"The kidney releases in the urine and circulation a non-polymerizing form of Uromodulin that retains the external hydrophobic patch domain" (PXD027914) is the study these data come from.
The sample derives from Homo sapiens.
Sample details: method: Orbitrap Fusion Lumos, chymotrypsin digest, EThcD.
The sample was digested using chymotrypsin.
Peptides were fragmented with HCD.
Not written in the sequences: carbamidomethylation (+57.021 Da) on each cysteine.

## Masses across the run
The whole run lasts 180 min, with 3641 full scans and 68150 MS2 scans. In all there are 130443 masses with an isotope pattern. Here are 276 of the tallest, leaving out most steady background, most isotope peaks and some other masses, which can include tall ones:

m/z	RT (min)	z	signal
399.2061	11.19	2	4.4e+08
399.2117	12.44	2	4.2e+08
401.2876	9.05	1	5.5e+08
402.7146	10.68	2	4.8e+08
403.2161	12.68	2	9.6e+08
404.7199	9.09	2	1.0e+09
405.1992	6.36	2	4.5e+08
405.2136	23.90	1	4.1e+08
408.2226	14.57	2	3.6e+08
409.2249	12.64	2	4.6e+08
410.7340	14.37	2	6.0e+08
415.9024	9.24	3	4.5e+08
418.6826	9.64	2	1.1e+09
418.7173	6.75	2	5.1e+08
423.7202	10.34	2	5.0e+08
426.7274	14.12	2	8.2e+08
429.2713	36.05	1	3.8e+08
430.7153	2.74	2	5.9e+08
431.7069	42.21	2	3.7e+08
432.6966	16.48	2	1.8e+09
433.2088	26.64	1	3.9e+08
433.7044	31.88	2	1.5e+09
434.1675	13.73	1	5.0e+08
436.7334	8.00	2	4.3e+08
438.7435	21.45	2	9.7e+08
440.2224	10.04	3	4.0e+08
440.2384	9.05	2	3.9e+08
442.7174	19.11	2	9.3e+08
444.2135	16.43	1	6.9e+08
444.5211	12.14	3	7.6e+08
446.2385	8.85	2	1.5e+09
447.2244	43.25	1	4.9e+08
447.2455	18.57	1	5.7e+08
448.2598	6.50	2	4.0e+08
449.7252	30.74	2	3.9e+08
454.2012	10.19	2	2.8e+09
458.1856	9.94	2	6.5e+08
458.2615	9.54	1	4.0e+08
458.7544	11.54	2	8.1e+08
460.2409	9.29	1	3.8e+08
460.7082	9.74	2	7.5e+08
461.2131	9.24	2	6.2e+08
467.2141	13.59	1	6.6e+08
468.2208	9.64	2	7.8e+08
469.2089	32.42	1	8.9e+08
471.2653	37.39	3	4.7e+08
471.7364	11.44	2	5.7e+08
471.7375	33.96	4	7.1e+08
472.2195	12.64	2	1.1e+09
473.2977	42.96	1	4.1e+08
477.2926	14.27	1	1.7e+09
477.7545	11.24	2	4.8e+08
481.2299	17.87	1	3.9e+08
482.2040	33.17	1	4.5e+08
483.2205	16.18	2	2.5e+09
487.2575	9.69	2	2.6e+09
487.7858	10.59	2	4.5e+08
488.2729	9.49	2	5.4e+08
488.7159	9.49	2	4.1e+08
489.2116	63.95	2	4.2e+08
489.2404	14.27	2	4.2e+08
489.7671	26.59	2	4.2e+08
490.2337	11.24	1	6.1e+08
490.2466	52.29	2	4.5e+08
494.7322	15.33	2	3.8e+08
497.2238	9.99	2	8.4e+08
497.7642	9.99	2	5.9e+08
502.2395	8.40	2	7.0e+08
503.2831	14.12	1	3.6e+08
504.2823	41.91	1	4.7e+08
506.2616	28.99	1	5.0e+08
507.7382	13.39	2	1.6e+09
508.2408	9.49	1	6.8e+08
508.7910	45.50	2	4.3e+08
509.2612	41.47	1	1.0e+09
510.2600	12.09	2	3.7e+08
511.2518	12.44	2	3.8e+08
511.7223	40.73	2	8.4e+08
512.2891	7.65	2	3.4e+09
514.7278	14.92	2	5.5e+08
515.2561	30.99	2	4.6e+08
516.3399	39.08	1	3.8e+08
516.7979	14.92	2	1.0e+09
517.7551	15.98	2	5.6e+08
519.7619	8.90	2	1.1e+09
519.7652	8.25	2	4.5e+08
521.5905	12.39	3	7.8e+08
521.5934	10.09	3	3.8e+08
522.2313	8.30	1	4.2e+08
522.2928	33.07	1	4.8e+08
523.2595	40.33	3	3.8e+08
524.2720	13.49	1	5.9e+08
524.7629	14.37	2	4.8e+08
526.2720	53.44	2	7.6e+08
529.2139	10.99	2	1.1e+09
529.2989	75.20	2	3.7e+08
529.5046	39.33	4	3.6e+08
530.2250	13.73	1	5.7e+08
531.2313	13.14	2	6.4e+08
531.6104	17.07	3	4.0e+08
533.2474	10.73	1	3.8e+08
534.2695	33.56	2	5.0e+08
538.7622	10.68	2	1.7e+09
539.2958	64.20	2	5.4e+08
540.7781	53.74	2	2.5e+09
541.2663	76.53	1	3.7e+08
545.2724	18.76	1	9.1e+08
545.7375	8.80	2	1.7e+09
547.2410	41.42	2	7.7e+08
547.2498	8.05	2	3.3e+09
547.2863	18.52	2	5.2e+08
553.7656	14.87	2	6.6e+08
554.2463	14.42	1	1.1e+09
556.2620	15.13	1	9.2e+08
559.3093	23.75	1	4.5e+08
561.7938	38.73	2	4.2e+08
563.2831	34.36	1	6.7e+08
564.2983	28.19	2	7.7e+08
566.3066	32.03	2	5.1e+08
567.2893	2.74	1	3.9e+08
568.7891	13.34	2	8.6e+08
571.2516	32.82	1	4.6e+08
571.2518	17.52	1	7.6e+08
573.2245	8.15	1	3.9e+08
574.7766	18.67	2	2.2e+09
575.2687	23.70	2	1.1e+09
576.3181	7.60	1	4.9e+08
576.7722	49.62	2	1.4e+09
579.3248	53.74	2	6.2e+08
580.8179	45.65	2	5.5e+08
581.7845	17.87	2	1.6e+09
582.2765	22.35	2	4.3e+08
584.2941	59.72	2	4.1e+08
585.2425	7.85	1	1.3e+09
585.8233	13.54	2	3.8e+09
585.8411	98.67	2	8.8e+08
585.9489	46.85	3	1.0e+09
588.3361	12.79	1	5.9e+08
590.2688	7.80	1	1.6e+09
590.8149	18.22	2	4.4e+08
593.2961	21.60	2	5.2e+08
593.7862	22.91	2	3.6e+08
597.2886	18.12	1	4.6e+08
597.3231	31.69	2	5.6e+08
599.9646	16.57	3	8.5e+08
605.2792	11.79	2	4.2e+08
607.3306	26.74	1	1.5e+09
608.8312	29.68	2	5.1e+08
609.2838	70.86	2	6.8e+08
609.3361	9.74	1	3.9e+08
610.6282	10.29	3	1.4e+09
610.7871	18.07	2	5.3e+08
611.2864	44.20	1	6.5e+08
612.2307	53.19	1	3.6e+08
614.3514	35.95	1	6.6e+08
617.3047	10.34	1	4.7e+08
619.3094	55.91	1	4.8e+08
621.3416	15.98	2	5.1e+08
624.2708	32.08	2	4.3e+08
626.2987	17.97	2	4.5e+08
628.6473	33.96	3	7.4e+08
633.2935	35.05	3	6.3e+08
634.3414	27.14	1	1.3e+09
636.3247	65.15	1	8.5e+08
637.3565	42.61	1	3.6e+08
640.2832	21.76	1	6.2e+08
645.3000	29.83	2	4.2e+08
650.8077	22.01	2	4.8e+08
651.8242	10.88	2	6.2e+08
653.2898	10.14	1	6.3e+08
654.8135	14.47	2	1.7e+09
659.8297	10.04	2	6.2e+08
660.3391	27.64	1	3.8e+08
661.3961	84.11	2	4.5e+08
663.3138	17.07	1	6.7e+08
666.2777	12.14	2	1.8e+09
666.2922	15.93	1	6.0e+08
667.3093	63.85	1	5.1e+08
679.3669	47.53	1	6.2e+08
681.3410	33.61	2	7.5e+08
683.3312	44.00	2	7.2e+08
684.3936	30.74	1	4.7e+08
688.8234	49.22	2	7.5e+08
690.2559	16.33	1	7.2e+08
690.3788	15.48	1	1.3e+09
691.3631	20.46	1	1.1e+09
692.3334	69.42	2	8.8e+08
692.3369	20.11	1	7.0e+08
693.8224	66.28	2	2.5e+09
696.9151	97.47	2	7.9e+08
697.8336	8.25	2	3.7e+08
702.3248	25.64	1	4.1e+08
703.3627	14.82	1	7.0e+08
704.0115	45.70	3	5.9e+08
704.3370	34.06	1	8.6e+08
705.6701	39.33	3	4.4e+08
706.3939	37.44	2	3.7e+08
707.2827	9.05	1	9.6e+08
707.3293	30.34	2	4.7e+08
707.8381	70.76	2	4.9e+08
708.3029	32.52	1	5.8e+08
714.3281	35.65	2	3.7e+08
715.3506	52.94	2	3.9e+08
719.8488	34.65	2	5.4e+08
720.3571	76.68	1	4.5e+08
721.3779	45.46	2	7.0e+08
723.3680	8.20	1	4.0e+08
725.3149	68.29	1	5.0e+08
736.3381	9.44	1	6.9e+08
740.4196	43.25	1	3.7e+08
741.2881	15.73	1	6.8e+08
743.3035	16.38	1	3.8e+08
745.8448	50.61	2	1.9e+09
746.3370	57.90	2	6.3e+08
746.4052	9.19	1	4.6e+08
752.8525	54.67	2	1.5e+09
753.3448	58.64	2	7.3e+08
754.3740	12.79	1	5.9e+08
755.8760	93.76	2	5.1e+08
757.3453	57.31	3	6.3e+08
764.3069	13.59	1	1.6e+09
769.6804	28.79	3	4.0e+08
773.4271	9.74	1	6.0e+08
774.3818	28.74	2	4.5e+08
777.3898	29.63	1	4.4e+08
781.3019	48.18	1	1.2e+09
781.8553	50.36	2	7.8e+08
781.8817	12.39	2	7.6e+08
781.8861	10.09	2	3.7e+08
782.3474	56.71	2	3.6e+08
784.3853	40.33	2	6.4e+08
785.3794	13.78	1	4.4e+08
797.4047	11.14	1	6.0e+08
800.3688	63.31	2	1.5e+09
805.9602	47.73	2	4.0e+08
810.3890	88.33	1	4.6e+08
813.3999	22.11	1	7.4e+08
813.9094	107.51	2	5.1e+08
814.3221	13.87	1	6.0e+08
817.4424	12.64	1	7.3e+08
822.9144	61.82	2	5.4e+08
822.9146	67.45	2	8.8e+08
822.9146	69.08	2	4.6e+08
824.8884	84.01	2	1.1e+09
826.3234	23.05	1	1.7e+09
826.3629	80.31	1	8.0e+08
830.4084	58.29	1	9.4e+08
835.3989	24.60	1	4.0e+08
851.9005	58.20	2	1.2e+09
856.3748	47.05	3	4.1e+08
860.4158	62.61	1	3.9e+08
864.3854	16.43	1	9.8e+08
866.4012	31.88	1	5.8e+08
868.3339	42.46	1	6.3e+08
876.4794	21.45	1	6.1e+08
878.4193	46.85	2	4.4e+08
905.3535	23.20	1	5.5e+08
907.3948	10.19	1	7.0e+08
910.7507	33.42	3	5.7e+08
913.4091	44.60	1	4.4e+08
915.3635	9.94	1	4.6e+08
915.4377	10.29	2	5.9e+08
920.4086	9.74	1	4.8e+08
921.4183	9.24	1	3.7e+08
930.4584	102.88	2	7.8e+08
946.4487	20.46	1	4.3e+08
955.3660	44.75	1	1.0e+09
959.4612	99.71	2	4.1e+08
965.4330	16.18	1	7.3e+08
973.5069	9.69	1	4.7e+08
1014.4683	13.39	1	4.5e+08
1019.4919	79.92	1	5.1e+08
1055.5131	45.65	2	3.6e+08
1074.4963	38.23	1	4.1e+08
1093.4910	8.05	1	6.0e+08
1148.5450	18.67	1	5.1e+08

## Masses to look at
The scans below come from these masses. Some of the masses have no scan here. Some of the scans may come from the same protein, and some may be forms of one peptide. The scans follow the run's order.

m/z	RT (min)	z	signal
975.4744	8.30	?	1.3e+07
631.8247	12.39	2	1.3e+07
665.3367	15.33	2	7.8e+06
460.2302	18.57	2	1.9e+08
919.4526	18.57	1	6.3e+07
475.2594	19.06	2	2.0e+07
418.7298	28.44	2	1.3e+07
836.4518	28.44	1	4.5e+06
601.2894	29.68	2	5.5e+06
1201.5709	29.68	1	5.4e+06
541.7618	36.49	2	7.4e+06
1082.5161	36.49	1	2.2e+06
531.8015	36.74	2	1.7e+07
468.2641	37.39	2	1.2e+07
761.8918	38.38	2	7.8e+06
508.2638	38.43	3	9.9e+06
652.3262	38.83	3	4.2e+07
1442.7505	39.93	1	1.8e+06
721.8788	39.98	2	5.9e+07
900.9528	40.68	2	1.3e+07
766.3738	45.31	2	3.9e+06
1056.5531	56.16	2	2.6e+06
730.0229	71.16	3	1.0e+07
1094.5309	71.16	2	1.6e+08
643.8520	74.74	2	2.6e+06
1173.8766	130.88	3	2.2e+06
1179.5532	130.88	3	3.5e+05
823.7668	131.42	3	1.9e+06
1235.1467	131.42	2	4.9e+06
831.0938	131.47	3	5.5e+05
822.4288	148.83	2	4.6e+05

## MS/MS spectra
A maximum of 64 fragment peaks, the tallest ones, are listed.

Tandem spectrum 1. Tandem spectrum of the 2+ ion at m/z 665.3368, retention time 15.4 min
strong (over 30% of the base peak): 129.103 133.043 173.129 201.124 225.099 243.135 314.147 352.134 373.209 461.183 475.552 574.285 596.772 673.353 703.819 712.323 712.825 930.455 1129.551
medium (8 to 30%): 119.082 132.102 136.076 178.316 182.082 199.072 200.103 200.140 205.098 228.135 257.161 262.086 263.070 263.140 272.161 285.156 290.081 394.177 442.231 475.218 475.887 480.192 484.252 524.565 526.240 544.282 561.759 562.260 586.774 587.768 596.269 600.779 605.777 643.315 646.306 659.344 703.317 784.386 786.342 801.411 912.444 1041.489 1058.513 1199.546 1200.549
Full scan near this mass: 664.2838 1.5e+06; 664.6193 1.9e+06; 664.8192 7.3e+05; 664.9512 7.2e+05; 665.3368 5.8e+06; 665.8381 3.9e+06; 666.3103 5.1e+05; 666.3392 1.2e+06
Peak identities:
m/z 373.209: y3 +PEK
m/z 574.285: y6 +GGS
m/z 673.353: y7 +V
m/z 801.411: y8 +Q
m/z 930.455: y9 +E
m/z 1058.513: y10 +Q
m/z 1129.551: y11 +A
m/z 201.124: b2 +SL
m/z 272.161: b3 +A
m/z 129.103: y1-H2O
m/z 442.231: y4-H2O
m/z 784.386: y8-NH3
m/z 912.444: y9-H2O
m/z 1041.489: y10-NH3
m/z 173.129: a2
m/z 285.156: internal QVG
Putative IDs:
* SLAQEQVGGSPEK (0.99)
From: Complement C4-A (C4A, P0C0L4) (or a close relative)

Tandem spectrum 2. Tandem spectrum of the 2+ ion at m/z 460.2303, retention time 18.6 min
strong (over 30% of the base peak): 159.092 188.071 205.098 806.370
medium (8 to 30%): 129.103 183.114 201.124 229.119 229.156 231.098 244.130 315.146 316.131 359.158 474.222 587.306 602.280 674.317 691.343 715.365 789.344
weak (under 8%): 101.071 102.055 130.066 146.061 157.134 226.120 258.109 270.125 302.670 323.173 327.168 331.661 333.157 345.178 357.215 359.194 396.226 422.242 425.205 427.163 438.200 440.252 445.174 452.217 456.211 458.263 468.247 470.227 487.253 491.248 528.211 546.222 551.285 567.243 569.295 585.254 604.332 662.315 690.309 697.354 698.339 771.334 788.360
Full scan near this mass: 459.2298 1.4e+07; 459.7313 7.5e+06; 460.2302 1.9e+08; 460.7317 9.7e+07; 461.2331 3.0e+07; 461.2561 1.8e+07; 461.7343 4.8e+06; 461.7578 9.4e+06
Peak identities:
m/z 205.098: y1 +W
m/z 333.157: y2 +Q
m/z 691.343: y5 +KTE
m/z 806.370: y6 +D
m/z 229.119: b2 +LD
m/z 357.215: b3 +K
m/z 458.263: b4 +T
m/z 587.306: b5 +E
m/z 715.365: b6 +Q
m/z 315.146: y2-H2O
m/z 316.131: y2-NH3
m/z 445.174: y3-NH3
m/z 546.222: y4-NH3
m/z 674.317: y5-NH3
m/z 788.360: y6-H2O
m/z 789.344: y6-NH3
m/z 440.252: b4-H2O
m/z 569.295: b5-H2O
m/z 697.354: b6-H2O
m/z 698.339: b6-NH3
m/z 201.124: a2
m/z 231.098: internal TE
m/z 244.130: internal DK
m/z 258.109: internal EQ
m/z 327.168: internal DKT-H2O
m/z 345.178: internal DKT
m/z 359.158: internal TEQ
m/z 359.194: internal KTE
m/z 474.222: internal DKTE
m/z 487.253: internal KTEQ
m/z 101.071: Q immonium
m/z 102.055: E immonium
m/z 159.092: W immonium
Putative IDs:
* LDKTEQW (0.99)
From: Complement C4-A (C4A, P0C0L4) (or a close relative)

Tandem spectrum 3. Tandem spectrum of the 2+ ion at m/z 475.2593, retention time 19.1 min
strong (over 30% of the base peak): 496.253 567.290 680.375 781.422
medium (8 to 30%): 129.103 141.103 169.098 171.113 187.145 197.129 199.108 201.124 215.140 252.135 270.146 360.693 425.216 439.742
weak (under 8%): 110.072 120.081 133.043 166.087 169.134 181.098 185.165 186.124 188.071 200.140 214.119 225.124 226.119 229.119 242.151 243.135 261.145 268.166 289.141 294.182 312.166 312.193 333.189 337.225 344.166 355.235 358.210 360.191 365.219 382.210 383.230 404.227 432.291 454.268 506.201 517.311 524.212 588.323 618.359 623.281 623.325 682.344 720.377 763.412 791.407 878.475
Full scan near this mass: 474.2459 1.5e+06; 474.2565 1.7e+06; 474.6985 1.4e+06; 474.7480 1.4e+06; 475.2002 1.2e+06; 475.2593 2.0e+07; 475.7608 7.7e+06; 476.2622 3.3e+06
Peak identities:
m/z 425.216: y3 +SRY
m/z 496.253: y4 +A
m/z 567.290: y5 +A
m/z 680.375: y6 +L
m/z 781.422: y7 +T
m/z 878.475: y8 +P
m/z 439.742: y8++
m/z 169.098: b2 +AP
m/z 270.146: b3 +T
m/z 383.230: b4 +L
m/z 454.268: b5 +A
m/z 763.412: y7-H2O
m/z 382.210: y7-H2O++
m/z 252.135: b3-H2O
m/z 365.219: b4-H2O
m/z 141.103: a2
m/z 242.151: a3
m/z 355.235: a4
m/z 171.113: internal PT-CO
m/z 181.098: internal PT-H2O
m/z 187.145: internal TL-CO
m/z 197.129: internal TL-H2O
m/z 199.108: internal PT
m/z 215.140: internal TL
m/z 294.182: internal PTL-H2O
m/z 312.193: internal PTL
Putative IDs:
* APTLAASRY (0.99)
From: Complement C4-A (C4A, P0C0L4) (or a close relative)

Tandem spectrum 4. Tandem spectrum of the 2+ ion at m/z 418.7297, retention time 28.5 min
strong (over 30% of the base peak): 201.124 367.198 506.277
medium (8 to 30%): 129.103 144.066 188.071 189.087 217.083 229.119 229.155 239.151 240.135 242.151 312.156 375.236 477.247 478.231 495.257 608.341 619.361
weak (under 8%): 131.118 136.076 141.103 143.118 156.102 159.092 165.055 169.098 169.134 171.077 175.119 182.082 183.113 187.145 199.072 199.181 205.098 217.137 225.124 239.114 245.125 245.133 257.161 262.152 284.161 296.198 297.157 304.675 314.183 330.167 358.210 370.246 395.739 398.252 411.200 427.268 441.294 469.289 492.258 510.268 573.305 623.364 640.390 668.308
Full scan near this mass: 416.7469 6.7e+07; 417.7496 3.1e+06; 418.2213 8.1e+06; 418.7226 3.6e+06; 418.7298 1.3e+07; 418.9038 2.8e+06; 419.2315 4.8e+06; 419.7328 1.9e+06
Peak identities:
m/z 182.082: y1 +Y
m/z 367.198: y3 +KG
m/z 495.257: y4 +Q
m/z 608.341: y5 +I
m/z 304.675: y5++
m/z 229.119: b2 +DL
m/z 477.247: y4-H2O
m/z 478.231: y4-NH3
m/z 201.124: a2
m/z 314.183: internal QKG
m/z 370.246: internal IQK
m/z 427.268: internal IQKG
m/z 136.076: Y immonium
Putative IDs:
* DLIQKGY (0.95)
From: Complement C4-A (C4A, P0C0L4) (or a close relative)

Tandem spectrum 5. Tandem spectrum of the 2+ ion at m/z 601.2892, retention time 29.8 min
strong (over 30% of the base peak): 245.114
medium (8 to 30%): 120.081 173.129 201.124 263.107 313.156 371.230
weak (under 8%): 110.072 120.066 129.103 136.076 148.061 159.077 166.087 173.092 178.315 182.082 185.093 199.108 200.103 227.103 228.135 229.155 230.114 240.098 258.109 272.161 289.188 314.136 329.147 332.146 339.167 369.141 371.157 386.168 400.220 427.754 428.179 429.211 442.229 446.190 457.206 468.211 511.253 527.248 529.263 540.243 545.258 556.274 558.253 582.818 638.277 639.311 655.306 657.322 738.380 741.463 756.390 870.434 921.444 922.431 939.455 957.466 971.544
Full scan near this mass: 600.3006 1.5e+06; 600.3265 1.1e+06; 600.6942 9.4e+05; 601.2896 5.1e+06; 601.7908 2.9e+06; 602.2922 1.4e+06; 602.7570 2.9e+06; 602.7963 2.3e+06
Compared with scan 1, this peptide measures about 128.10 Da lighter. Shared peaks include scan 1's b2 and b3. Moved by the same mass: that scan's y3 to 245.114 (y2 here), y6 to 446.190 (y5 here), y7 to 545.258 (y6 here).
Peak identities:
m/z 148.061: y1 +E
m/z 245.114: y2 +P
m/z 332.146: y3 +S
m/z 446.190: y5 +GG
m/z 545.258: y6 +V
m/z 201.124: b2 +SL
m/z 272.161: b3 +A
m/z 400.220: b4 +Q
m/z 529.263: b5 +E
m/z 657.322: b6 +Q
m/z 756.390: b7 +V
m/z 870.434: b9 +GG
m/z 957.466: b10 +S
m/z 227.103: y2-H2O
m/z 314.136: y3-H2O
m/z 371.157: y4-H2O
m/z 428.179: y5-H2O
m/z 527.248: y6-H2O
m/z 655.306: y7-H2O
m/z 511.253: b5-H2O
m/z 639.311: b6-H2O
m/z 738.380: b7-H2O
m/z 939.455: b10-H2O
m/z 173.129: a2
m/z 185.093: internal SP
m/z 200.103: internal AQ
m/z 228.135: internal QV
m/z 230.114: internal QE-CO
m/z 240.098: internal QE-H2O
m/z 258.109: internal QE
m/z 329.147: internal AQE
m/z 386.168: internal QEQ
m/z 442.229: internal LAQE
m/z 457.206: internal AQEQ
Putative IDs:
* SLAQEQVGGSPE (0.99)
From: Complement C4-A (C4A, P0C0L4) (or a close relative)

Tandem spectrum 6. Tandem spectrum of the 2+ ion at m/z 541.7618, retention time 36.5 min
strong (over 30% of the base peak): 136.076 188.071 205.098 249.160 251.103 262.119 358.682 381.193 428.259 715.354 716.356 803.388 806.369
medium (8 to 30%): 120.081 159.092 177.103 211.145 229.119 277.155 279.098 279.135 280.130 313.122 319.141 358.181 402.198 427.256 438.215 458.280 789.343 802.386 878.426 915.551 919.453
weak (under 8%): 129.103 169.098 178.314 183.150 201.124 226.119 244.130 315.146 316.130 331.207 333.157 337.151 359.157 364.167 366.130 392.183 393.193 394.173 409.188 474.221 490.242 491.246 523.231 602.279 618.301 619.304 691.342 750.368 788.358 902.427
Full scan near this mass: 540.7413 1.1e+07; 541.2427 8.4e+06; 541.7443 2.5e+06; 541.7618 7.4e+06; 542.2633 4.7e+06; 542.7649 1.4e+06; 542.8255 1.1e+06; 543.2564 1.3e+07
Compared with scan 2, this peptide measures about 163.06 Da heavier. Shared peaks include scan 2's y1, y2, y5 and y6. Shifted by that mass: that scan's b2 to 392.183 (b3 here), b5 to 750.368 (b6 here), b6 to 878.426 (b7 here).
Peak identities:
m/z 205.098: y1 +W
m/z 333.157: y2 +Q
m/z 691.342: y5 +KTE
m/z 806.369: y6 +D
m/z 919.453: y7 +L
m/z 277.155: b2 +YL
m/z 392.183: b3 +D
m/z 750.368: b6 +KTE
m/z 878.426: b7 +Q
m/z 315.146: y2-H2O
m/z 316.130: y2-NH3
m/z 788.358: y6-H2O
m/z 789.343: y6-NH3
m/z 902.427: y7-NH3
m/z 249.160: a2
m/z 359.157: internal TEQ
m/z 474.221: internal DKTE
m/z 136.076: Y immonium
m/z 159.092: W immonium
Putative IDs:
* YLDKTEQW (0.99)
From: Complement C4-A (C4A, P0C0L4) (or a close relative)

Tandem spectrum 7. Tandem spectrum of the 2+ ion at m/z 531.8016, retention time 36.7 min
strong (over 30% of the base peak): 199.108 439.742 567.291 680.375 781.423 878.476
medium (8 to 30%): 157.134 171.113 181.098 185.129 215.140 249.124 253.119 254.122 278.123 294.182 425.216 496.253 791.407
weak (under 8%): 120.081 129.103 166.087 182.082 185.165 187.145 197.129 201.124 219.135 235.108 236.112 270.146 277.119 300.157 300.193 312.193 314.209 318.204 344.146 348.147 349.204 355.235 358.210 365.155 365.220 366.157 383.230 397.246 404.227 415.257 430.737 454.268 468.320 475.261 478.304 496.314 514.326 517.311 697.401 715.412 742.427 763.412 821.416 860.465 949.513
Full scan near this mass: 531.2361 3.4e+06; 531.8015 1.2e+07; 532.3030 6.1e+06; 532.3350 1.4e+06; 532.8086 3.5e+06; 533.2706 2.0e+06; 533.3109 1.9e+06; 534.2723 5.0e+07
Compared with scan 3, this peptide measures about 113.08 Da heavier. Recurring here: that scan's y3, y4, y5, y6, y7, y8 and y8++. Moved by the same mass: scan 3's b3 to 383.230 (b4 here), b4 to 496.314 (b5 here).
Peak identities:
m/z 182.082: y1 +Y
m/z 425.216: y3 +SR
m/z 496.253: y4 +A
m/z 567.291: y5 +A
m/z 680.375: y6 +L
m/z 781.423: y7 +T
m/z 878.476: y8 +P
m/z 439.742: y8++
m/z 949.513: y9 +A
m/z 475.261: y9++
m/z 185.129: b2 +LA
m/z 383.230: b4 +PT
m/z 496.314: b5 +L
m/z 763.412: y7-H2O
m/z 860.465: y8-H2O
m/z 430.737: y8-H2O++
m/z 365.220: b4-H2O
m/z 478.304: b5-H2O
m/z 157.134: a2
m/z 355.235: a4
m/z 468.320: a5
m/z 171.113: internal PT-CO
m/z 181.098: internal PT-H2O
m/z 187.145: internal TL-CO
m/z 197.129: internal TL-H2O
m/z 199.108: internal PT
m/z 215.140: internal TL
m/z 270.146: internal APT
m/z 294.182: internal PTL-H2O
m/z 312.193: internal PTL
m/z 454.268: internal PTLAA
Putative IDs:
* LAPTLAASRY (0.99)
From: Complement C4-A (C4A, P0C0L4) (or a close relative)

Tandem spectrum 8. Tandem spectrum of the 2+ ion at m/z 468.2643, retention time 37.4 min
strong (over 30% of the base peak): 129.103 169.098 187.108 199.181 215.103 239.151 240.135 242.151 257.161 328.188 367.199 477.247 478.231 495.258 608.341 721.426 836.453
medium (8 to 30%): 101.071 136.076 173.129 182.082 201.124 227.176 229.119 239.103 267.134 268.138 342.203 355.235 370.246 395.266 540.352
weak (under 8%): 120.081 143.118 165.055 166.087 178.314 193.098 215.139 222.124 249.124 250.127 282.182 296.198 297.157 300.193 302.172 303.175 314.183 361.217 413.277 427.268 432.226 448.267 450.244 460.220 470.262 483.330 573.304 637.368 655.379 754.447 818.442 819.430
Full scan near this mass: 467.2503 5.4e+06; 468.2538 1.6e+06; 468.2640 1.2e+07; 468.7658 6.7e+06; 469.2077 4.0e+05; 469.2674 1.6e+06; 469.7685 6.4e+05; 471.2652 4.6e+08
Relative to scan 4, the neutral mass is about 99.07 Da heavier. Shared peaks include scan 4's y1, y3, y4 and y5. Moved by the same mass: scan 4's b2 to 328.188 (b3 here).
Peak identities:
m/z 182.082: y1 +Y
m/z 239.103: y2 +G
m/z 367.199: y3 +K
m/z 495.258: y4 +Q
m/z 608.341: y5 +I
m/z 721.426: y6 +L
m/z 361.217: y6++
m/z 836.453: y7 +D
m/z 215.103: b2 +VD
m/z 328.188: b3 +L
m/z 754.447: b7
m/z 477.247: y4-H2O
m/z 478.231: y4-NH3
m/z 818.442: y7-H2O
m/z 819.430: y7-NH3
m/z 187.108: a2
m/z 300.193: a3
m/z 199.181: internal LI-CO
m/z 201.124: internal DL-CO
m/z 227.176: internal LI
m/z 229.119: internal DL
m/z 242.151: internal IQ
m/z 257.161: internal QK
m/z 314.183: internal QKG
m/z 342.203: internal DLI
m/z 355.235: internal LIQ
m/z 370.246: internal IQK
m/z 427.268: internal IQKG
m/z 470.262: internal DLIQ
m/z 483.330: internal LIQK
m/z 101.071: Q immonium
m/z 136.076: Y immonium
Putative IDs:
* VDLIQKGY (0.99)
From: Complement C4-A (C4A, P0C0L4) (or a close relative)

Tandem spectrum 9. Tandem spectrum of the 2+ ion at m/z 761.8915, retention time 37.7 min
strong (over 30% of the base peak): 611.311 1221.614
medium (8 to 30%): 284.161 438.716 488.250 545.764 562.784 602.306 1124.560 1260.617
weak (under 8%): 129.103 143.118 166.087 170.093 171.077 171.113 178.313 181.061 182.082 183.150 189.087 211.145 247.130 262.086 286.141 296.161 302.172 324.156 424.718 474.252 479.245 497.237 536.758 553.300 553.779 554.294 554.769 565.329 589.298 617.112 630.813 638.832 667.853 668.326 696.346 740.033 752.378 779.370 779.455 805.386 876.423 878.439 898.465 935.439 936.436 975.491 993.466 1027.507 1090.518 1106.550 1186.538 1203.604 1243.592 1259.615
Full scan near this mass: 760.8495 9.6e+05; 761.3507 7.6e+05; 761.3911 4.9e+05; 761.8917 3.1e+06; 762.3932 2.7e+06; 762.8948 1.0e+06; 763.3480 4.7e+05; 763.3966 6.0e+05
Peak identities:
m/z 247.130: y2 +DL
m/z 554.294: y5 +HAV
m/z 898.465: y8 +TKD
m/z 1027.507: y9 +E
m/z 1124.560: y10 +P
m/z 562.784: y10++
m/z 1221.614: y11 +P
m/z 611.311: y11++
m/z 667.853: y12++ +L
m/z 189.087: b2 +ST
m/z 302.172: b3 +L
m/z 1106.550: b10
m/z 553.779: b10++
m/z 589.298: b11++ +A
m/z 638.832: b12++ +V
m/z 696.346: b13++ +D
m/z 1203.604: y11-H2O
m/z 602.306: y11-H2O++
m/z 171.077: b2-H2O
m/z 284.161: b3-H2O
m/z 143.118: internal AV-CO
m/z 171.113: internal AV
m/z 183.150: internal LP-CO
m/z 211.145: internal LP
m/z 286.141: internal AVD
m/z 324.156: internal PPE
m/z 553.300: internal PPETK
m/z 668.326: internal PPETKD
Putative IDs:
* STLPPETKDHAVDL (0.99)
From: Complement C4-A (C4A, P0C0L4) (or a close relative)

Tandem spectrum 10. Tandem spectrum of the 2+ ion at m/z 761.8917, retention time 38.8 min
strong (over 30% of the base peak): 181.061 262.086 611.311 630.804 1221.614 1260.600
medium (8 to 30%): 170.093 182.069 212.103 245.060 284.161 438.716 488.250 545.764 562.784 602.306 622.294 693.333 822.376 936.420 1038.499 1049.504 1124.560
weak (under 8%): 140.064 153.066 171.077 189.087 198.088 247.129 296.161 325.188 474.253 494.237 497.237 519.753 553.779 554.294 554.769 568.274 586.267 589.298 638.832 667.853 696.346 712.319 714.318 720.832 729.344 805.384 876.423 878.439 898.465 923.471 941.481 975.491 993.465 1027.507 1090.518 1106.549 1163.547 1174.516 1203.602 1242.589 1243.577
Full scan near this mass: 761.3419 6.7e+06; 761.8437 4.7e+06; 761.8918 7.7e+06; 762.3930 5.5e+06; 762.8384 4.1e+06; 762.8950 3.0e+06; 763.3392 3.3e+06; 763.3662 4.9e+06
Same precursor as scan 9. Shared peaks include that scan's y5, y8, y9, y10, y10++, y11, y11++ and y12++.
Peak identities:
m/z 247.129: y2 +DL
m/z 554.294: y5 +HAV
m/z 898.465: y8 +TKD
m/z 1027.507: y9 +E
m/z 1124.560: y10 +P
m/z 562.784: y10++
m/z 1221.614: y11 +P
m/z 611.311: y11++
m/z 667.853: y12++ +L
m/z 189.087: b2 +ST
m/z 1106.549: b10
m/z 553.779: b10++
m/z 589.298: b11++ +A
m/z 638.832: b12++ +V
m/z 696.346: b13++ +D
m/z 1203.602: y11-H2O
m/z 602.306: y11-H2O++
m/z 171.077: b2-H2O
m/z 284.161: b3-H2O
Putative IDs:
* STLPPETKDHAVDL (0.99)
From: Complement C4-A (C4A, P0C0L4) (or a close relative)

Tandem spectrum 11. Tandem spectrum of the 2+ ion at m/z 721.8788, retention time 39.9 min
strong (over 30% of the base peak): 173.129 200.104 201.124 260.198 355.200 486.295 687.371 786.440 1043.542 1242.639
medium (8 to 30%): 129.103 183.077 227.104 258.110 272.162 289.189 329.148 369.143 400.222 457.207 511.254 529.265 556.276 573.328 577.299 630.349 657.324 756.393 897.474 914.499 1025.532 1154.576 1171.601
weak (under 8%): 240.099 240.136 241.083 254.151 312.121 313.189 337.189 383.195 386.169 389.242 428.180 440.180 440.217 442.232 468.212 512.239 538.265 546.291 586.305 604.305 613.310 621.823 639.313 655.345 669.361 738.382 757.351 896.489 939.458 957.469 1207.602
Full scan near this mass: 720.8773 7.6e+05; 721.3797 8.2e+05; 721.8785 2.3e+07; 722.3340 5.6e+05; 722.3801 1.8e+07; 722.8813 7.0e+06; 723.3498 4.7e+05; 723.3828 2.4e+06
Compared with scan 1, this peptide measures about 113.08 Da heavier. The peaks in common include scan 1's b2 and b3. Moved by the same mass: that scan's y3 to 486.295 (y4 here), y6 to 687.371 (y7 here), y7 to 786.440 (y8 here), y8 to 914.499 (y9 here), y9 to 1043.542 (y10 here).
Peak identities:
m/z 260.198: y2 +KL
m/z 389.242: y3 +E
m/z 486.295: y4 +P
m/z 573.328: y5 +S
m/z 630.349: y6 +G
m/z 687.371: y7 +G
m/z 786.440: y8 +V
m/z 914.499: y9 +Q
m/z 1043.542: y10 +E
m/z 1171.601: y11 +Q
m/z 586.305: y11++
m/z 1242.639: y12 +A
m/z 621.823: y12++
m/z 201.124: b2 +SL
m/z 272.162: b3 +A
m/z 400.222: b4 +Q
m/z 529.265: b5 +E
m/z 657.324: b6 +Q
m/z 756.393: b7 +V
m/z 957.469: b10 +GGS
m/z 669.361: y7-H2O
m/z 896.489: y9-H2O
m/z 897.474: y9-NH3
m/z 1025.532: y10-H2O
m/z 1154.576: y11-NH3
m/z 577.299: y11-H2O++
m/z 613.310: y12-NH3++
m/z 254.151: b3-H2O
m/z 383.195: b4-NH3
m/z 511.254: b5-H2O
m/z 512.239: b5-NH3
m/z 639.313: b6-H2O
m/z 738.382: b7-H2O
m/z 939.458: b10-H2O
m/z 173.129: a2
m/z 200.104: internal AQ
m/z 227.104: internal PE
m/z 240.099: internal QE-H2O
m/z 258.110: internal QE
m/z 313.189: internal LAQ
m/z 329.148: internal AQE
m/z 337.189: internal PEK-H2O
m/z 355.200: internal PEK
m/z 386.169: internal QEQ
m/z 442.232: internal LAQE
m/z 457.207: internal AQEQ
Putative IDs:
* SLAQEQVGGSPEKL (0.99)
From: Complement C4-A (C4A, P0C0L4) (or a close relative)

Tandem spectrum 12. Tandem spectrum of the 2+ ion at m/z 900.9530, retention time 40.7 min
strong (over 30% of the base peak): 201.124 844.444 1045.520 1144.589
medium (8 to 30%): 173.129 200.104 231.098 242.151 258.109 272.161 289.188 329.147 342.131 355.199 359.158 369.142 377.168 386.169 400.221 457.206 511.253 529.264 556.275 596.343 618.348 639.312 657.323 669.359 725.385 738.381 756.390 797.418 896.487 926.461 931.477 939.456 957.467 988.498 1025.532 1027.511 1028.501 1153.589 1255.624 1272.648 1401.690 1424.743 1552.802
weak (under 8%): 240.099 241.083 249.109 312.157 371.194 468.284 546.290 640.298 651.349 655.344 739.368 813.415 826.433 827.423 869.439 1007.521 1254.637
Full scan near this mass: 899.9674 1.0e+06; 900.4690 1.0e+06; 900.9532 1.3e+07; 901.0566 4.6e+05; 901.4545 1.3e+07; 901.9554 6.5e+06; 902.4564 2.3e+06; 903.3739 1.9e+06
Compared with scan 11, the neutral mass is about 358.15 Da heavier. The peaks in common include that scan's b2, b3, b4, b5, b6, b7 and b10. Moved by the same mass: that scan's y2 to 618.348 (y5 here), y4 to 844.444 (y7 here), y5 to 931.477 (y8 here), y6 to 988.498 (y9 here), y7 to 1045.520 (y10 here).
Peak identities:
m/z 249.109: y2 +ET
m/z 377.168: y3 +Q
m/z 618.348: y5 +KL
m/z 844.444: y7 +PE
m/z 931.477: y8 +S
m/z 988.498: y9 +G
m/z 1045.520: y10 +G
m/z 1144.589: y11 +V
m/z 1272.648: y12 +Q
m/z 1401.690: y13 +E
m/z 201.124: b2 +SL
m/z 272.161: b3 +A
m/z 400.221: b4 +Q
m/z 529.264: b5 +E
m/z 657.323: b6 +Q
m/z 756.390: b7 +V
m/z 813.415: b8 +G
m/z 957.467: b10 +GS
m/z 1424.743: b14
m/z 1552.802: b15 +Q
m/z 231.098: y2-H2O
m/z 359.158: y3-H2O
m/z 826.433: y7-H2O
m/z 827.423: y7-NH3
m/z 1027.511: y10-H2O
m/z 1028.501: y10-NH3
m/z 1254.637: y12-H2O
m/z 1255.624: y12-NH3
m/z 511.253: b5-H2O
m/z 639.312: b6-H2O
m/z 640.298: b6-NH3
m/z 738.381: b7-H2O
m/z 739.368: b7-NH3
m/z 939.456: b10-H2O
m/z 173.129: a2
m/z 200.104: internal AQ
m/z 240.099: internal QE-H2O
m/z 242.151: internal LQ
m/z 258.109: internal QE
m/z 329.147: internal AQE
m/z 355.199: internal PEK
m/z 371.194: internal LQE
m/z 386.169: internal QEQ
m/z 457.206: internal AQEQ
m/z 468.284: internal PEKL
m/z 596.343: internal PEKLQ
m/z 725.385: internal PEKLQE
Putative IDs:
* SLAQEQVGGSPEKLQET (0.99)
From: Complement C4-A (C4A, P0C0L4) (or a close relative)

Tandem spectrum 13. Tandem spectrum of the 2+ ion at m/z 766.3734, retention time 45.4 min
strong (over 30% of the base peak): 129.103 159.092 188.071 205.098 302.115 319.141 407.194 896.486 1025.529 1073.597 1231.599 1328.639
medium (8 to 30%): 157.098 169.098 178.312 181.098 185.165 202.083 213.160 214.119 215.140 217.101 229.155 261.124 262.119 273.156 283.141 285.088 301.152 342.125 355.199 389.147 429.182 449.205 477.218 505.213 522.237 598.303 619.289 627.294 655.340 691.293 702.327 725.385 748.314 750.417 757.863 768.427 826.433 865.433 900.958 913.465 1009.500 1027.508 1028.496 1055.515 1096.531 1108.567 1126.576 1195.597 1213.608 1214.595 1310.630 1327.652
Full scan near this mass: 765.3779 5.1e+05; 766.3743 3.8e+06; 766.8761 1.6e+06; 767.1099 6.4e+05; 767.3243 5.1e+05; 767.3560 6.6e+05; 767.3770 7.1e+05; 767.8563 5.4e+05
Peak identities:
m/z 205.098: y1 +W
m/z 319.141: y2 +N
m/z 1231.599: y10
m/z 157.098: b2 +VG
m/z 214.119: b3 +G
m/z 301.152: b4 +S
m/z 655.340: b7 +PEK
m/z 768.427: b8 +L
m/z 896.486: b9 +Q
m/z 1025.529: b10 +E
m/z 1126.576: b11 +T
m/z 1213.608: b12 +S
m/z 1327.652: b13 +N
m/z 302.115: y2-NH3
m/z 389.147: y3-NH3
m/z 283.141: b4-H2O
m/z 750.417: b8-H2O
m/z 1108.567: b11-H2O
m/z 1195.597: b12-H2O
m/z 598.303: b12-H2O++
m/z 1310.630: b13-NH3
m/z 129.103: a2
m/z 273.156: a4
m/z 757.863: prec-NH3++
m/z 202.083: internal SN
m/z 355.199: internal PEK
m/z 725.385: internal PEKLQE
m/z 159.092: W immonium
Putative IDs:
* VGGSPEKLQETSNW (0.99)
From: Complement C4-A (C4A, P0C0L4) (or a close relative)

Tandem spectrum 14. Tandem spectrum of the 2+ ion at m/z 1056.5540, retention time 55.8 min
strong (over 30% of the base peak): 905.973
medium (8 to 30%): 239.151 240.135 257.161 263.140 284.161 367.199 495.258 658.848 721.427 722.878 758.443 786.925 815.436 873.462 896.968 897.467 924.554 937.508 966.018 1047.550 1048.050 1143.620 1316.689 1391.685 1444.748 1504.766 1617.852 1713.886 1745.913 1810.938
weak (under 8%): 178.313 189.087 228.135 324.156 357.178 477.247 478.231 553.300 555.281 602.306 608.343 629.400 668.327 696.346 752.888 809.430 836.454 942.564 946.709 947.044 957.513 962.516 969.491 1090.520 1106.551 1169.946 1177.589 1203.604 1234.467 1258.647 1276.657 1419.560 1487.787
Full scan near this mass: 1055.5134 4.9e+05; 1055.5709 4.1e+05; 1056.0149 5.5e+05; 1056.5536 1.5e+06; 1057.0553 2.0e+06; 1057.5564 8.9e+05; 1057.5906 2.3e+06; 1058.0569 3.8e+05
Compared with scan 10, the neutral mass is about 589.32 Da heavier. Shared peaks include scan 10's b2, b10 and b13++. Shifted by that mass: that scan's y2 to 836.454 (y7 here), y5 to 1143.620 (y10 here), y8 to 1487.787 (y13 here), y10 to 1713.886 (y15 here), y11 to 1810.938 (y16 here).
Peak identities:
m/z 367.199: y3 +KGY
m/z 495.258: y4 +Q
m/z 608.343: y5 +I
m/z 721.427: y6 +L
m/z 836.454: y7 +D
m/z 1143.620: y10 +HAV
m/z 1258.647: y11 +D
m/z 1487.787: y13 +TK
m/z 1713.886: y15 +PE
m/z 1810.938: y16 +P
m/z 905.973: y16++
m/z 962.516: y17++ +L
m/z 189.087: b2 +ST
m/z 969.491: b9
m/z 1106.551: b10 +H
m/z 1177.589: b11 +A
m/z 1276.657: b12 +V
m/z 1391.685: b13 +D
m/z 696.346: b13++
m/z 1504.766: b14 +L
m/z 752.888: b14++
m/z 1617.852: b15 +I
m/z 809.430: b15++
m/z 1745.913: b16 +Q
m/z 873.462: b16++
m/z 937.508: b17++ +K
m/z 966.018: b18++ +G
m/z 477.247: y4-H2O
m/z 478.231: y4-NH3
m/z 896.968: y16-H2O++
m/z 897.467: y16-NH3++
m/z 284.161: b3-H2O
m/z 957.513: b18-NH3++
m/z 1047.550: prec-H2O++
m/z 1048.050: prec-NH3++
m/z 257.161: internal QK
m/z 324.156: internal PPE
m/z 553.300: internal PPETK
m/z 668.327: internal PPETKD
Putative IDs:
* STLPPETKDHAVDLIQKGY (0.99)
From: Complement C4-A (C4A, P0C0L4) (or a close relative)

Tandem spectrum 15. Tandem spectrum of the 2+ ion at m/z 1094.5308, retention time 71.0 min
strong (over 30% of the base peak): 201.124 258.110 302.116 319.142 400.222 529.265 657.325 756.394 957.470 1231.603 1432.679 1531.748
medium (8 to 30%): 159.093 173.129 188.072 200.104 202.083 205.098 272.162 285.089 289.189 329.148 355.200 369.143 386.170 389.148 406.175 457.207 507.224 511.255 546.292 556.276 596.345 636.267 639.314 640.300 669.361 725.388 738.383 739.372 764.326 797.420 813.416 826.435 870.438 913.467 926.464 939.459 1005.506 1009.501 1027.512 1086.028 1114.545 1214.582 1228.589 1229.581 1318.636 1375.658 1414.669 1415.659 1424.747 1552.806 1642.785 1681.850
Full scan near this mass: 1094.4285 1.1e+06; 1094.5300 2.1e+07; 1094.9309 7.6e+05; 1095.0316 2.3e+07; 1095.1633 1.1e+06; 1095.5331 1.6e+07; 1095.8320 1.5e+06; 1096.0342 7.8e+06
Against scan 12, this peptide measures about 387.16 Da heavier. Shared peaks include scan 12's b4, b5, b6, b7, b8, b10, b14 and b15. Shifted by that mass: that scan's y2 to 636.267 (y5 here), y3 to 764.326 (y6 here), y5 to 1005.506 (y8 here), y7 to 1231.603 (y10 here), y8 to 1318.636 (y11 here).
Peak identities:
m/z 205.098: y1 +W
m/z 319.142: y2 +N
m/z 406.175: y3 +S
m/z 507.224: y4 +T
m/z 636.267: y5 +E
m/z 764.326: y6 +Q
m/z 1005.506: y8 +KL
m/z 1231.603: y10 +PE
m/z 1318.636: y11 +S
m/z 1375.658: y12 +G
m/z 1432.679: y13 +G
m/z 1531.748: y14 +V
m/z 201.124: b2 +SL
m/z 272.162: b3 +A
m/z 400.222: b4 +Q
m/z 529.265: b5 +E
m/z 657.325: b6 +Q
m/z 756.394: b7 +V
m/z 813.416: b8 +G
m/z 870.438: b9 +G
m/z 957.470: b10 +S
m/z 1424.747: b14
m/z 1552.806: b15 +Q
m/z 1681.850: b16 +E
m/z 302.116: y2-NH3
m/z 389.148: y3-NH3
m/z 1214.582: y10-NH3
m/z 1414.669: y13-H2O
m/z 1415.659: y13-NH3
m/z 1642.785: y15-NH3
m/z 511.255: b5-H2O
m/z 639.314: b6-H2O
m/z 640.300: b6-NH3
m/z 738.383: b7-H2O
m/z 739.372: b7-NH3
m/z 939.459: b10-H2O
m/z 926.464: b18-H2O++
m/z 173.129: a2
m/z 1086.028: prec-NH3++
m/z 200.104: internal AQ
m/z 202.083: internal SN
m/z 258.110: internal QE
m/z 329.148: internal AQE
m/z 355.200: internal PEK
m/z 386.170: internal QEQ
m/z 457.207: internal AQEQ
m/z 596.345: internal PEKLQ
m/z 725.388: internal PEKLQE
m/z 159.093: W immonium
Putative IDs:
* SLAQEQVGGSPEKLQETSNW (0.99)
From: Complement C4-A (C4A, P0C0L4) (or a close relative)

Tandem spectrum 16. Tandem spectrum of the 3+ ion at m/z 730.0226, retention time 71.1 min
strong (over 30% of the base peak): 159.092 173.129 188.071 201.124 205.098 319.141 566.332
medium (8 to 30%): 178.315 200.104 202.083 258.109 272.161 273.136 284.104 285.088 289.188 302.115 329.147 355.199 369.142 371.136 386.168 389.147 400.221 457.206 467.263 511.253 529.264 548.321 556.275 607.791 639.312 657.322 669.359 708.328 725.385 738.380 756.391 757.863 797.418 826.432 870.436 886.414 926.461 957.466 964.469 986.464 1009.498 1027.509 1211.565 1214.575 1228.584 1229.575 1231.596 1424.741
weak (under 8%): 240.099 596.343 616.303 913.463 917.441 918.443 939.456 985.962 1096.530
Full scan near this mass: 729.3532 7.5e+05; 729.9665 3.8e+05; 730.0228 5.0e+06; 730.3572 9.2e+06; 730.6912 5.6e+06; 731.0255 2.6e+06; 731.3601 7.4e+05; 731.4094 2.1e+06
The same neutral mass as scan 15, in a different charge state and at about the same time. Shared peaks include that scan's b6, b7, b9, b10, b14, y1, y2 and y10.
Peak identities:
m/z 205.098: y1 +W
m/z 319.141: y2 +N
m/z 1231.596: y10
m/z 616.303: y10++
m/z 201.124: b2 +SL
m/z 272.161: b3 +A
m/z 400.221: b4 +Q
m/z 529.264: b5 +E
m/z 657.322: b6 +Q
m/z 756.391: b7 +V
m/z 870.436: b9 +GG
m/z 957.466: b10 +S
m/z 1424.741: b14
m/z 302.115: y2-NH3
m/z 389.147: y3-NH3
m/z 1214.575: y10-NH3
m/z 607.791: y10-NH3++
m/z 708.328: y13-NH3++
m/z 757.863: y14-NH3++
m/z 886.414: y16-NH3++
m/z 985.962: y18-NH3++
m/z 511.253: b5-H2O
m/z 639.312: b6-H2O
m/z 738.380: b7-H2O
m/z 939.456: b10-H2O
m/z 926.461: b18-H2O++
m/z 173.129: a2
m/z 200.104: internal AQ
m/z 202.083: internal SN
m/z 240.099: internal QE-H2O
m/z 258.109: internal QE
m/z 329.147: internal AQE
m/z 355.199: internal PEK
m/z 386.168: internal QEQ
m/z 457.206: internal AQEQ
m/z 596.343: internal PEKLQ
m/z 725.385: internal PEKLQE
m/z 159.092: W immonium
m/z 986.464: y18-NH3++ iso1
Putative IDs:
* SLAQEQVGGSPEKLQETSNW (0.99)
From: Complement C4-A (C4A, P0C0L4) (or a close relative)

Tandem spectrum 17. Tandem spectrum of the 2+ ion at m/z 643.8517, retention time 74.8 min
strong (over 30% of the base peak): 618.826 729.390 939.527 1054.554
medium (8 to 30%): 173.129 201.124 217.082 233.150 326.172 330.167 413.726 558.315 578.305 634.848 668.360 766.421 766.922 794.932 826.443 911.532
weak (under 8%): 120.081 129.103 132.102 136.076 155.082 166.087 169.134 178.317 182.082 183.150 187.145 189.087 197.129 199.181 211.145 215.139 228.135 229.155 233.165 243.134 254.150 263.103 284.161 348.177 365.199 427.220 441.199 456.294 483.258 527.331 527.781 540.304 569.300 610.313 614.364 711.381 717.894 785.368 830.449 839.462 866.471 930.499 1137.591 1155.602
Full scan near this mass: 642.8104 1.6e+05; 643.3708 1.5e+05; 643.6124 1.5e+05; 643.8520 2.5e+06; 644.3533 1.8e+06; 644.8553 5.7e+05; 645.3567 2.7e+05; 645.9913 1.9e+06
Peak identities:
m/z 132.102: y1 +L
m/z 233.150: y2 +T
m/z 348.177: y3 +D
m/z 558.315: y5 +PL
m/z 456.294: b4
m/z 527.331: b5 +A
m/z 614.364: b6 +S
m/z 729.390: b7 +D
m/z 365.199: b7++
m/z 826.443: b8 +P
m/z 413.726: b8++
m/z 939.527: b9 +L
m/z 1054.554: b10 +D
m/z 527.781: b10++
m/z 1155.602: b11 +T
m/z 578.305: b11++
m/z 215.139: y2-H2O
m/z 330.167: y3-H2O
m/z 540.304: y5-H2O
m/z 711.381: b7-H2O
m/z 1137.591: b11-H2O
m/z 569.300: b11-H2O++
m/z 911.532: a9
m/z 634.848: prec-H2O++
m/z 173.129: internal VT-CO
m/z 183.150: internal PL-CO
m/z 189.087: internal DT-CO
m/z 201.124: internal VT
m/z 211.145: internal PL
m/z 217.082: internal DT
m/z 326.172: internal DPL
m/z 427.220: internal PLDT
m/z 441.199: internal DPLD
Putative IDs:
* VRVTASDPLDTL (0.99)
From: Complement C4-A (C4A, P0C0L4) (or a close relative)

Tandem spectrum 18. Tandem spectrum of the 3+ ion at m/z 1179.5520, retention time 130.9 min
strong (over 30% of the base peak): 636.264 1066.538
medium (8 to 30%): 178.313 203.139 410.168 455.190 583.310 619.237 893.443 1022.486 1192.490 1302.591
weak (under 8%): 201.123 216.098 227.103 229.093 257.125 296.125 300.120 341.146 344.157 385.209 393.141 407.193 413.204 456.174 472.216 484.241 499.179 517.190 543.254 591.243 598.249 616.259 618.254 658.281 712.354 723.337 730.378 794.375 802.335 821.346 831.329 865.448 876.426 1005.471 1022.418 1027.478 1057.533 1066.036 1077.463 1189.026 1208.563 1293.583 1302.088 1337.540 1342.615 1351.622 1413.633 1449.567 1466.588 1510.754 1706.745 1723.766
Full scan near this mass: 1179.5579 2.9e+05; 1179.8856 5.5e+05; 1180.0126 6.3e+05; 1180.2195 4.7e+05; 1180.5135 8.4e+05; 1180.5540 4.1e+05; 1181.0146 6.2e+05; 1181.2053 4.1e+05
Peak identities:
m/z 203.139: y2 +AL
m/z 216.098: b2 +SQ
m/z 344.157: b3 +Q
m/z 472.216: b4 +Q
m/z 543.254: b5 +A
m/z 658.281: b6 +D
m/z 802.335: b8 +GS
m/z 1077.463: b10 +FQ
m/z 1192.490: b11 +D
m/z 1449.567: b13 +PC
m/z 455.190: b4-NH3
Putative IDs:
* SQQQADGSFQDPCPVLDRSM[Oxidation]QGGLVGNDETVAL at M+1 (0.80)
From: Complement C4-A (C4A, P0C0L4), if the peptide is right

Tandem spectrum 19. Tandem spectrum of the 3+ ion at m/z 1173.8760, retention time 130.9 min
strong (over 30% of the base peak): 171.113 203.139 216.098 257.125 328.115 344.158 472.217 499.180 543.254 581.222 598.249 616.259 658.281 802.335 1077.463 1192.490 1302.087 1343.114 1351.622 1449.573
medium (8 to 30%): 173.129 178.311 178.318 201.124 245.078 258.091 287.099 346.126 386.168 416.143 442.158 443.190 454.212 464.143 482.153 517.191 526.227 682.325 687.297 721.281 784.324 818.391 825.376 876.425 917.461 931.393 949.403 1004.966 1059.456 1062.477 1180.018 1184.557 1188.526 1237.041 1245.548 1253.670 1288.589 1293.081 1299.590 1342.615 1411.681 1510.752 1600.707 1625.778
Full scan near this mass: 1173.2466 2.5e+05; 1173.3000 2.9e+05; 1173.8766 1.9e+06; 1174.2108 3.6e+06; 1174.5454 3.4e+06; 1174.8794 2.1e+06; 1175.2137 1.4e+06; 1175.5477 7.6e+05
Peak identities:
m/z 203.139: y2 +AL
m/z 818.391: y8
m/z 917.461: y9 +V
m/z 216.098: b2 +SQ
m/z 344.158: b3 +Q
m/z 472.217: b4 +Q
m/z 543.254: b5 +A
m/z 658.281: b6 +D
m/z 802.335: b8 +GS
m/z 949.403: b9 +F
m/z 1077.463: b10 +Q
m/z 1192.490: b11 +D
m/z 1449.573: b13 +PC
m/z 1188.526: b21++
m/z 1245.548: b23++ +GG
m/z 1302.087: b24++ +L
m/z 1351.622: b25++ +V
m/z 526.227: b5-NH3
m/z 784.324: b8-H2O
m/z 931.393: b9-H2O
m/z 1059.456: b10-H2O
m/z 1180.018: b21-NH3++
m/z 1237.041: b23-NH3++
m/z 1293.081: b24-H2O++
m/z 1342.615: b25-H2O++
m/z 1343.114: b25-NH3++
m/z 1600.707: b30-H2O++
m/z 171.113: internal GL
m/z 173.129: internal TV-CO
m/z 201.124: internal TV
m/z 245.078: internal DE
m/z 257.125: internal QQ
m/z 258.091: internal PC
m/z 287.099: internal GND
m/z 328.115: internal DET-H2O
m/z 346.126: internal DET
m/z 386.168: internal VGND
m/z 416.143: internal GNDE
m/z 443.190: internal QQAD
m/z 454.212: internal PCPV
m/z 682.325: internal PCPVLD
Putative IDs:
* SQQQADGSFQDPCPVLDRSMQGGLVGNDETVAL (0.90)
From: Complement C4-A (C4A, P0C0L4)

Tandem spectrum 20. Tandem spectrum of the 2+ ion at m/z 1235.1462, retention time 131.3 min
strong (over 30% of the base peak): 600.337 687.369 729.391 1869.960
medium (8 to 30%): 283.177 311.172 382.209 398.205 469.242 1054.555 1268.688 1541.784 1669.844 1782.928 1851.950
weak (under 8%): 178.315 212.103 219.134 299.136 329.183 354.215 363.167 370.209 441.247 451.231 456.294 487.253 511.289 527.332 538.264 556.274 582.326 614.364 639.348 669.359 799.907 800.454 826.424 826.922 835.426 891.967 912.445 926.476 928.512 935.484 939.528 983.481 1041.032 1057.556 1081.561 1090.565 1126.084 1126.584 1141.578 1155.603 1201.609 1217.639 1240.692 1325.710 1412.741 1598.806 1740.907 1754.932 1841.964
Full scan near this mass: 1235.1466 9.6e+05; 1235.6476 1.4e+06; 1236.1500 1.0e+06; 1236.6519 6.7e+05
Against scan 17, the neutral mass is about 1182.59 Da heavier. Shared peaks include scan 17's b4, b5, b6, b7, b9, b10 and b11. Shifted by that mass: scan 17's y5 to 1740.907 (y19 here).
Peak identities:
m/z 219.134: y2 +SL
m/z 600.337: y7
m/z 687.369: y8 +S
m/z 800.454: y9 +L
m/z 928.512: y11 +GA
m/z 1057.556: y12 +E
m/z 1201.609: y14 +GS
m/z 1740.907: y19
m/z 456.294: b4
m/z 527.332: b5 +A
m/z 614.364: b6 +S
m/z 729.391: b7 +D
m/z 939.528: b9 +PL
m/z 1054.555: b10 +D
m/z 1155.603: b11 +T
m/z 1268.688: b12 +L
m/z 1325.710: b13 +G
m/z 1412.741: b14 +S
m/z 1541.784: b15 +E
m/z 1598.806: b16 +G
m/z 799.907: b16++
m/z 1669.844: b17 +A
m/z 835.426: b17++
m/z 1782.928: b18 +L
m/z 891.967: b18++
m/z 1869.960: b19 +S
m/z 935.484: b19++
m/z 1041.032: b22++ +PGG
m/z 1090.565: b23++ +V
m/z 1126.084: b24++ +A
m/z 582.326: y7-H2O
m/z 669.359: y8-H2O
m/z 1126.584: y13-H2O
m/z 826.424: b17-H2O++
m/z 1851.950: b19-H2O
m/z 926.476: b19-H2O++
m/z 1081.561: b23-H2O++
m/z 1240.692: a12
m/z 1754.932: a18
m/z 1841.964: a19
m/z 212.103: internal PGG
m/z 299.136: internal SPGG
m/z 311.172: internal PGGV
m/z 329.183: internal GALS
m/z 382.209: internal PGGVA
m/z 469.242: internal PGGVAS
m/z 826.922: b17-H2O++ iso1
Putative IDs:
* VRVTASDPLDTLGSEGALSPGGVASL (0.99)
From: Complement C4-A (C4A, P0C0L4) (or a close relative)

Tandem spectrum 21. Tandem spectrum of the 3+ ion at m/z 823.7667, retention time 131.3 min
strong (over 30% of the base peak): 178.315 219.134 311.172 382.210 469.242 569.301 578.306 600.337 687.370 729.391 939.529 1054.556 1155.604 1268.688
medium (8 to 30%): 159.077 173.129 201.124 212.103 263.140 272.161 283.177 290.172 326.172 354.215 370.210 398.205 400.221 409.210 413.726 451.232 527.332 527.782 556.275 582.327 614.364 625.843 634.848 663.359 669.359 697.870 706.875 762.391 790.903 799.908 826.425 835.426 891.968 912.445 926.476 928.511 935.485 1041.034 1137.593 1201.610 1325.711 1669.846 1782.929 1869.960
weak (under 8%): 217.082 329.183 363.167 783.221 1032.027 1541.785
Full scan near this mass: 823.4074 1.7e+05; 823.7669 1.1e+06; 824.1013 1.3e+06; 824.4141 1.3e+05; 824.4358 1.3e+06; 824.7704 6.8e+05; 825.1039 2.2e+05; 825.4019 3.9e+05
Same neutral mass as scan 20, at another charge and at about the same time. The peaks in common include that scan's b19, b19++, b22++, y2, y7, y8, y11 and y14.
Peak identities:
m/z 219.134: y2 +SL
m/z 290.172: y3 +A
m/z 600.337: y7
m/z 687.370: y8 +S
m/z 928.511: y11 +GAL
m/z 1201.610: y14 +GSE
m/z 527.332: b5
m/z 614.364: b6 +S
m/z 729.391: b7 +D
m/z 413.726: b8++ +P
m/z 939.529: b9 +L
m/z 1054.556: b10 +D
m/z 527.782: b10++
m/z 1155.604: b11 +T
m/z 578.306: b11++
m/z 1268.688: b12 +L
m/z 634.848: b12++
m/z 1325.711: b13 +G
m/z 663.359: b13++
m/z 706.875: b14++ +S
m/z 1541.785: b15 +E
m/z 799.908: b16++ +G
m/z 1669.846: b17 +A
m/z 835.426: b17++
m/z 1782.929: b18 +L
m/z 891.968: b18++
m/z 1869.960: b19 +S
m/z 935.485: b19++
m/z 1041.034: b22++ +PGG
m/z 201.124: y2-H2O
m/z 272.161: y3-H2O
m/z 582.327: y7-H2O
m/z 669.359: y8-H2O
m/z 1137.593: b11-H2O
m/z 569.301: b11-H2O++
m/z 625.843: b12-H2O++
m/z 697.870: b14-H2O++
m/z 762.391: b15-H2O++
m/z 790.903: b16-H2O++
m/z 826.425: b17-H2O++
m/z 926.476: b19-H2O++
m/z 1032.027: b22-H2O++
m/z 159.077: internal AS
m/z 212.103: internal PGG
m/z 217.082: internal DT
m/z 311.172: internal PGGV
m/z 326.172: internal DPL
m/z 329.183: internal GALS
m/z 382.210: internal PGGVA
m/z 469.242: internal PGGVAS
Putative IDs:
* VRVTASDPLDTLGSEGALSPGGVASL (0.99)
From: Complement C4-A (C4A, P0C0L4) (or a close relative)

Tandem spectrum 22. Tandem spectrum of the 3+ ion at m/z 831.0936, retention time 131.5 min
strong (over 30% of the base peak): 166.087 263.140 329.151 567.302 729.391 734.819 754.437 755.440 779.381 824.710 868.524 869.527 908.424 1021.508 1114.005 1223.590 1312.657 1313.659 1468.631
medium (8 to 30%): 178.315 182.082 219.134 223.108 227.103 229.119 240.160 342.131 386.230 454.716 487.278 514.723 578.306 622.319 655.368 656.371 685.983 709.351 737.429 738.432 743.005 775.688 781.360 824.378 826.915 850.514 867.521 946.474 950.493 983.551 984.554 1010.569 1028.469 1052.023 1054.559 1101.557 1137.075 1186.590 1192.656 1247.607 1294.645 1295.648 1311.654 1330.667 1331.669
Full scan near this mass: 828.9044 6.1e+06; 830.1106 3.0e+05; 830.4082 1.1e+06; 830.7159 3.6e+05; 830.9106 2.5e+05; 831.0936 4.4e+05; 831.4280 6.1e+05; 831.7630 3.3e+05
Peak identities: none
Putative IDs: none found

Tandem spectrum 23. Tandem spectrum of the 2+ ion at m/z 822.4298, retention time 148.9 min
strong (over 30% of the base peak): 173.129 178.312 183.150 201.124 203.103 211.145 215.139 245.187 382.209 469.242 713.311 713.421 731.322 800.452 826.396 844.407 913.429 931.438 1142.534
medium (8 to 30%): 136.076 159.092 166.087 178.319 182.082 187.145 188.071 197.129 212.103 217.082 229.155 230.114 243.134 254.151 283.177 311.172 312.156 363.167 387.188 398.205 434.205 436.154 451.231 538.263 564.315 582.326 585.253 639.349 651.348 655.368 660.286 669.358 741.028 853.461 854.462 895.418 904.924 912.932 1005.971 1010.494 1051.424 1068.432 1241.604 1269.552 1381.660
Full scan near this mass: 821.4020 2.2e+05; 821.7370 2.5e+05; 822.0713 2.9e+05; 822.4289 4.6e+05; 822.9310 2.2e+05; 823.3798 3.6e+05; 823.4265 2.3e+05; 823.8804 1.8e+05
Peak identities:
m/z 245.187: y2 +LL
m/z 713.421: y8
m/z 800.452: y9 +S
m/z 217.082: b2 +DT
m/z 387.188: b4 +LG
m/z 660.286: b7 +SEG
m/z 731.322: b8 +A
m/z 844.407: b9 +L
m/z 931.438: b10 +S
m/z 1142.534: b13 +PGG
m/z 1241.604: b14 +V
m/z 312.156: b3-H2O
m/z 585.253: b6-H2O
m/z 713.311: b8-H2O
m/z 826.396: b9-H2O
m/z 913.429: b10-H2O
m/z 1381.660: b16-H2O
m/z 212.103: internal PGG
m/z 311.172: internal PGGV
m/z 382.209: internal PGGVA
m/z 469.242: internal PGGVAS
Putative IDs:
* DTLGSEGALSPGGVASLL (0.99)
From: Complement C4-A (C4A, P0C0L4) (or a close relative)

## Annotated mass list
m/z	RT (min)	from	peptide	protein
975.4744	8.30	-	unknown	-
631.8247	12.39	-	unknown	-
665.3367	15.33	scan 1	SLAQEQVGGSPEK	C4A (or a close relative)
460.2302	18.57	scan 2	LDKTEQW	C4A (or a close relative)
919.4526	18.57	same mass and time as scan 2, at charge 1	LDKTEQW	C4A (or a close relative)
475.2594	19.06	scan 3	APTLAASRY	C4A (or a close relative)
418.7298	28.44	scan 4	DLIQKGY	C4A (or a close relative)
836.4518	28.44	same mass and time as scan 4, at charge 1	DLIQKGY	C4A (or a close relative)
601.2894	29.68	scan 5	SLAQEQVGGSPE	C4A (or a close relative)
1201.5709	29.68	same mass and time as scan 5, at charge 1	SLAQEQVGGSPE	C4A (or a close relative)
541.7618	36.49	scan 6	YLDKTEQW	C4A (or a close relative)
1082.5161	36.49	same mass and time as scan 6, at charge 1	YLDKTEQW	C4A (or a close relative)
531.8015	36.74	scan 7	LAPTLAASRY	C4A (or a close relative)
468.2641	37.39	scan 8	VDLIQKGY	C4A (or a close relative)
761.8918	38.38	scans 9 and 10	STLPPETKDHAVDL	C4A (or a close relative)
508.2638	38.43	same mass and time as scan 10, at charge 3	STLPPETKDHAVDL	C4A (or a close relative)
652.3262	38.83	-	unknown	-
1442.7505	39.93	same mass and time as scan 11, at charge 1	SLAQEQVGGSPEKL	C4A (or a close relative)
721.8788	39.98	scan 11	SLAQEQVGGSPEKL	C4A (or a close relative)
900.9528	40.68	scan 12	SLAQEQVGGSPEKLQET	C4A (or a close relative)
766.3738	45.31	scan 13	VGGSPEKLQETSNW	C4A (or a close relative)
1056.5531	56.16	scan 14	STLPPETKDHAVDLIQKGY	C4A (or a close relative)
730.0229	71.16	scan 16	SLAQEQVGGSPEKLQETSNW	C4A (or a close relative)
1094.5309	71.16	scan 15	SLAQEQVGGSPEKLQETSNW	C4A (or a close relative)
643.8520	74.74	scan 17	VRVTASDPLDTL	C4A (or a close relative)
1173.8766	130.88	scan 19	SQQQADGSFQDPCPVLDRSMQGGLVGNDETVAL	C4A
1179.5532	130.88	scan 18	SQQQADGSFQDPCPVLDRSM[Oxidation]QGGLVGNDETVAL at M+1 (uncertain)	C4A, if the peptide is right
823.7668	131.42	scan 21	VRVTASDPLDTLGSEGALSPGGVASL	C4A (or a close relative)
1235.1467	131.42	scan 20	VRVTASDPLDTLGSEGALSPGGVASL	C4A (or a close relative)
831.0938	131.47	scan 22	unknown	-
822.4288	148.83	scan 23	DTLGSEGALSPGGVASLL	C4A (or a close relative)

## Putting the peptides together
- Scans 1, 2, 3, 4, 5, 6, 7, 8, 9, 10, 11, 12, 13, 14, 15, 16, 17, 19, 20, 21 and 23: 18 peptides of Complement C4-A (C4A, P0C0L4). These scans cover residues 978-1004, 1018-1053, 1087-1106 and 1109-1141 of its 1744 residues. 17 of the peptides could also come from a close relative. Scan 18 may belong here too.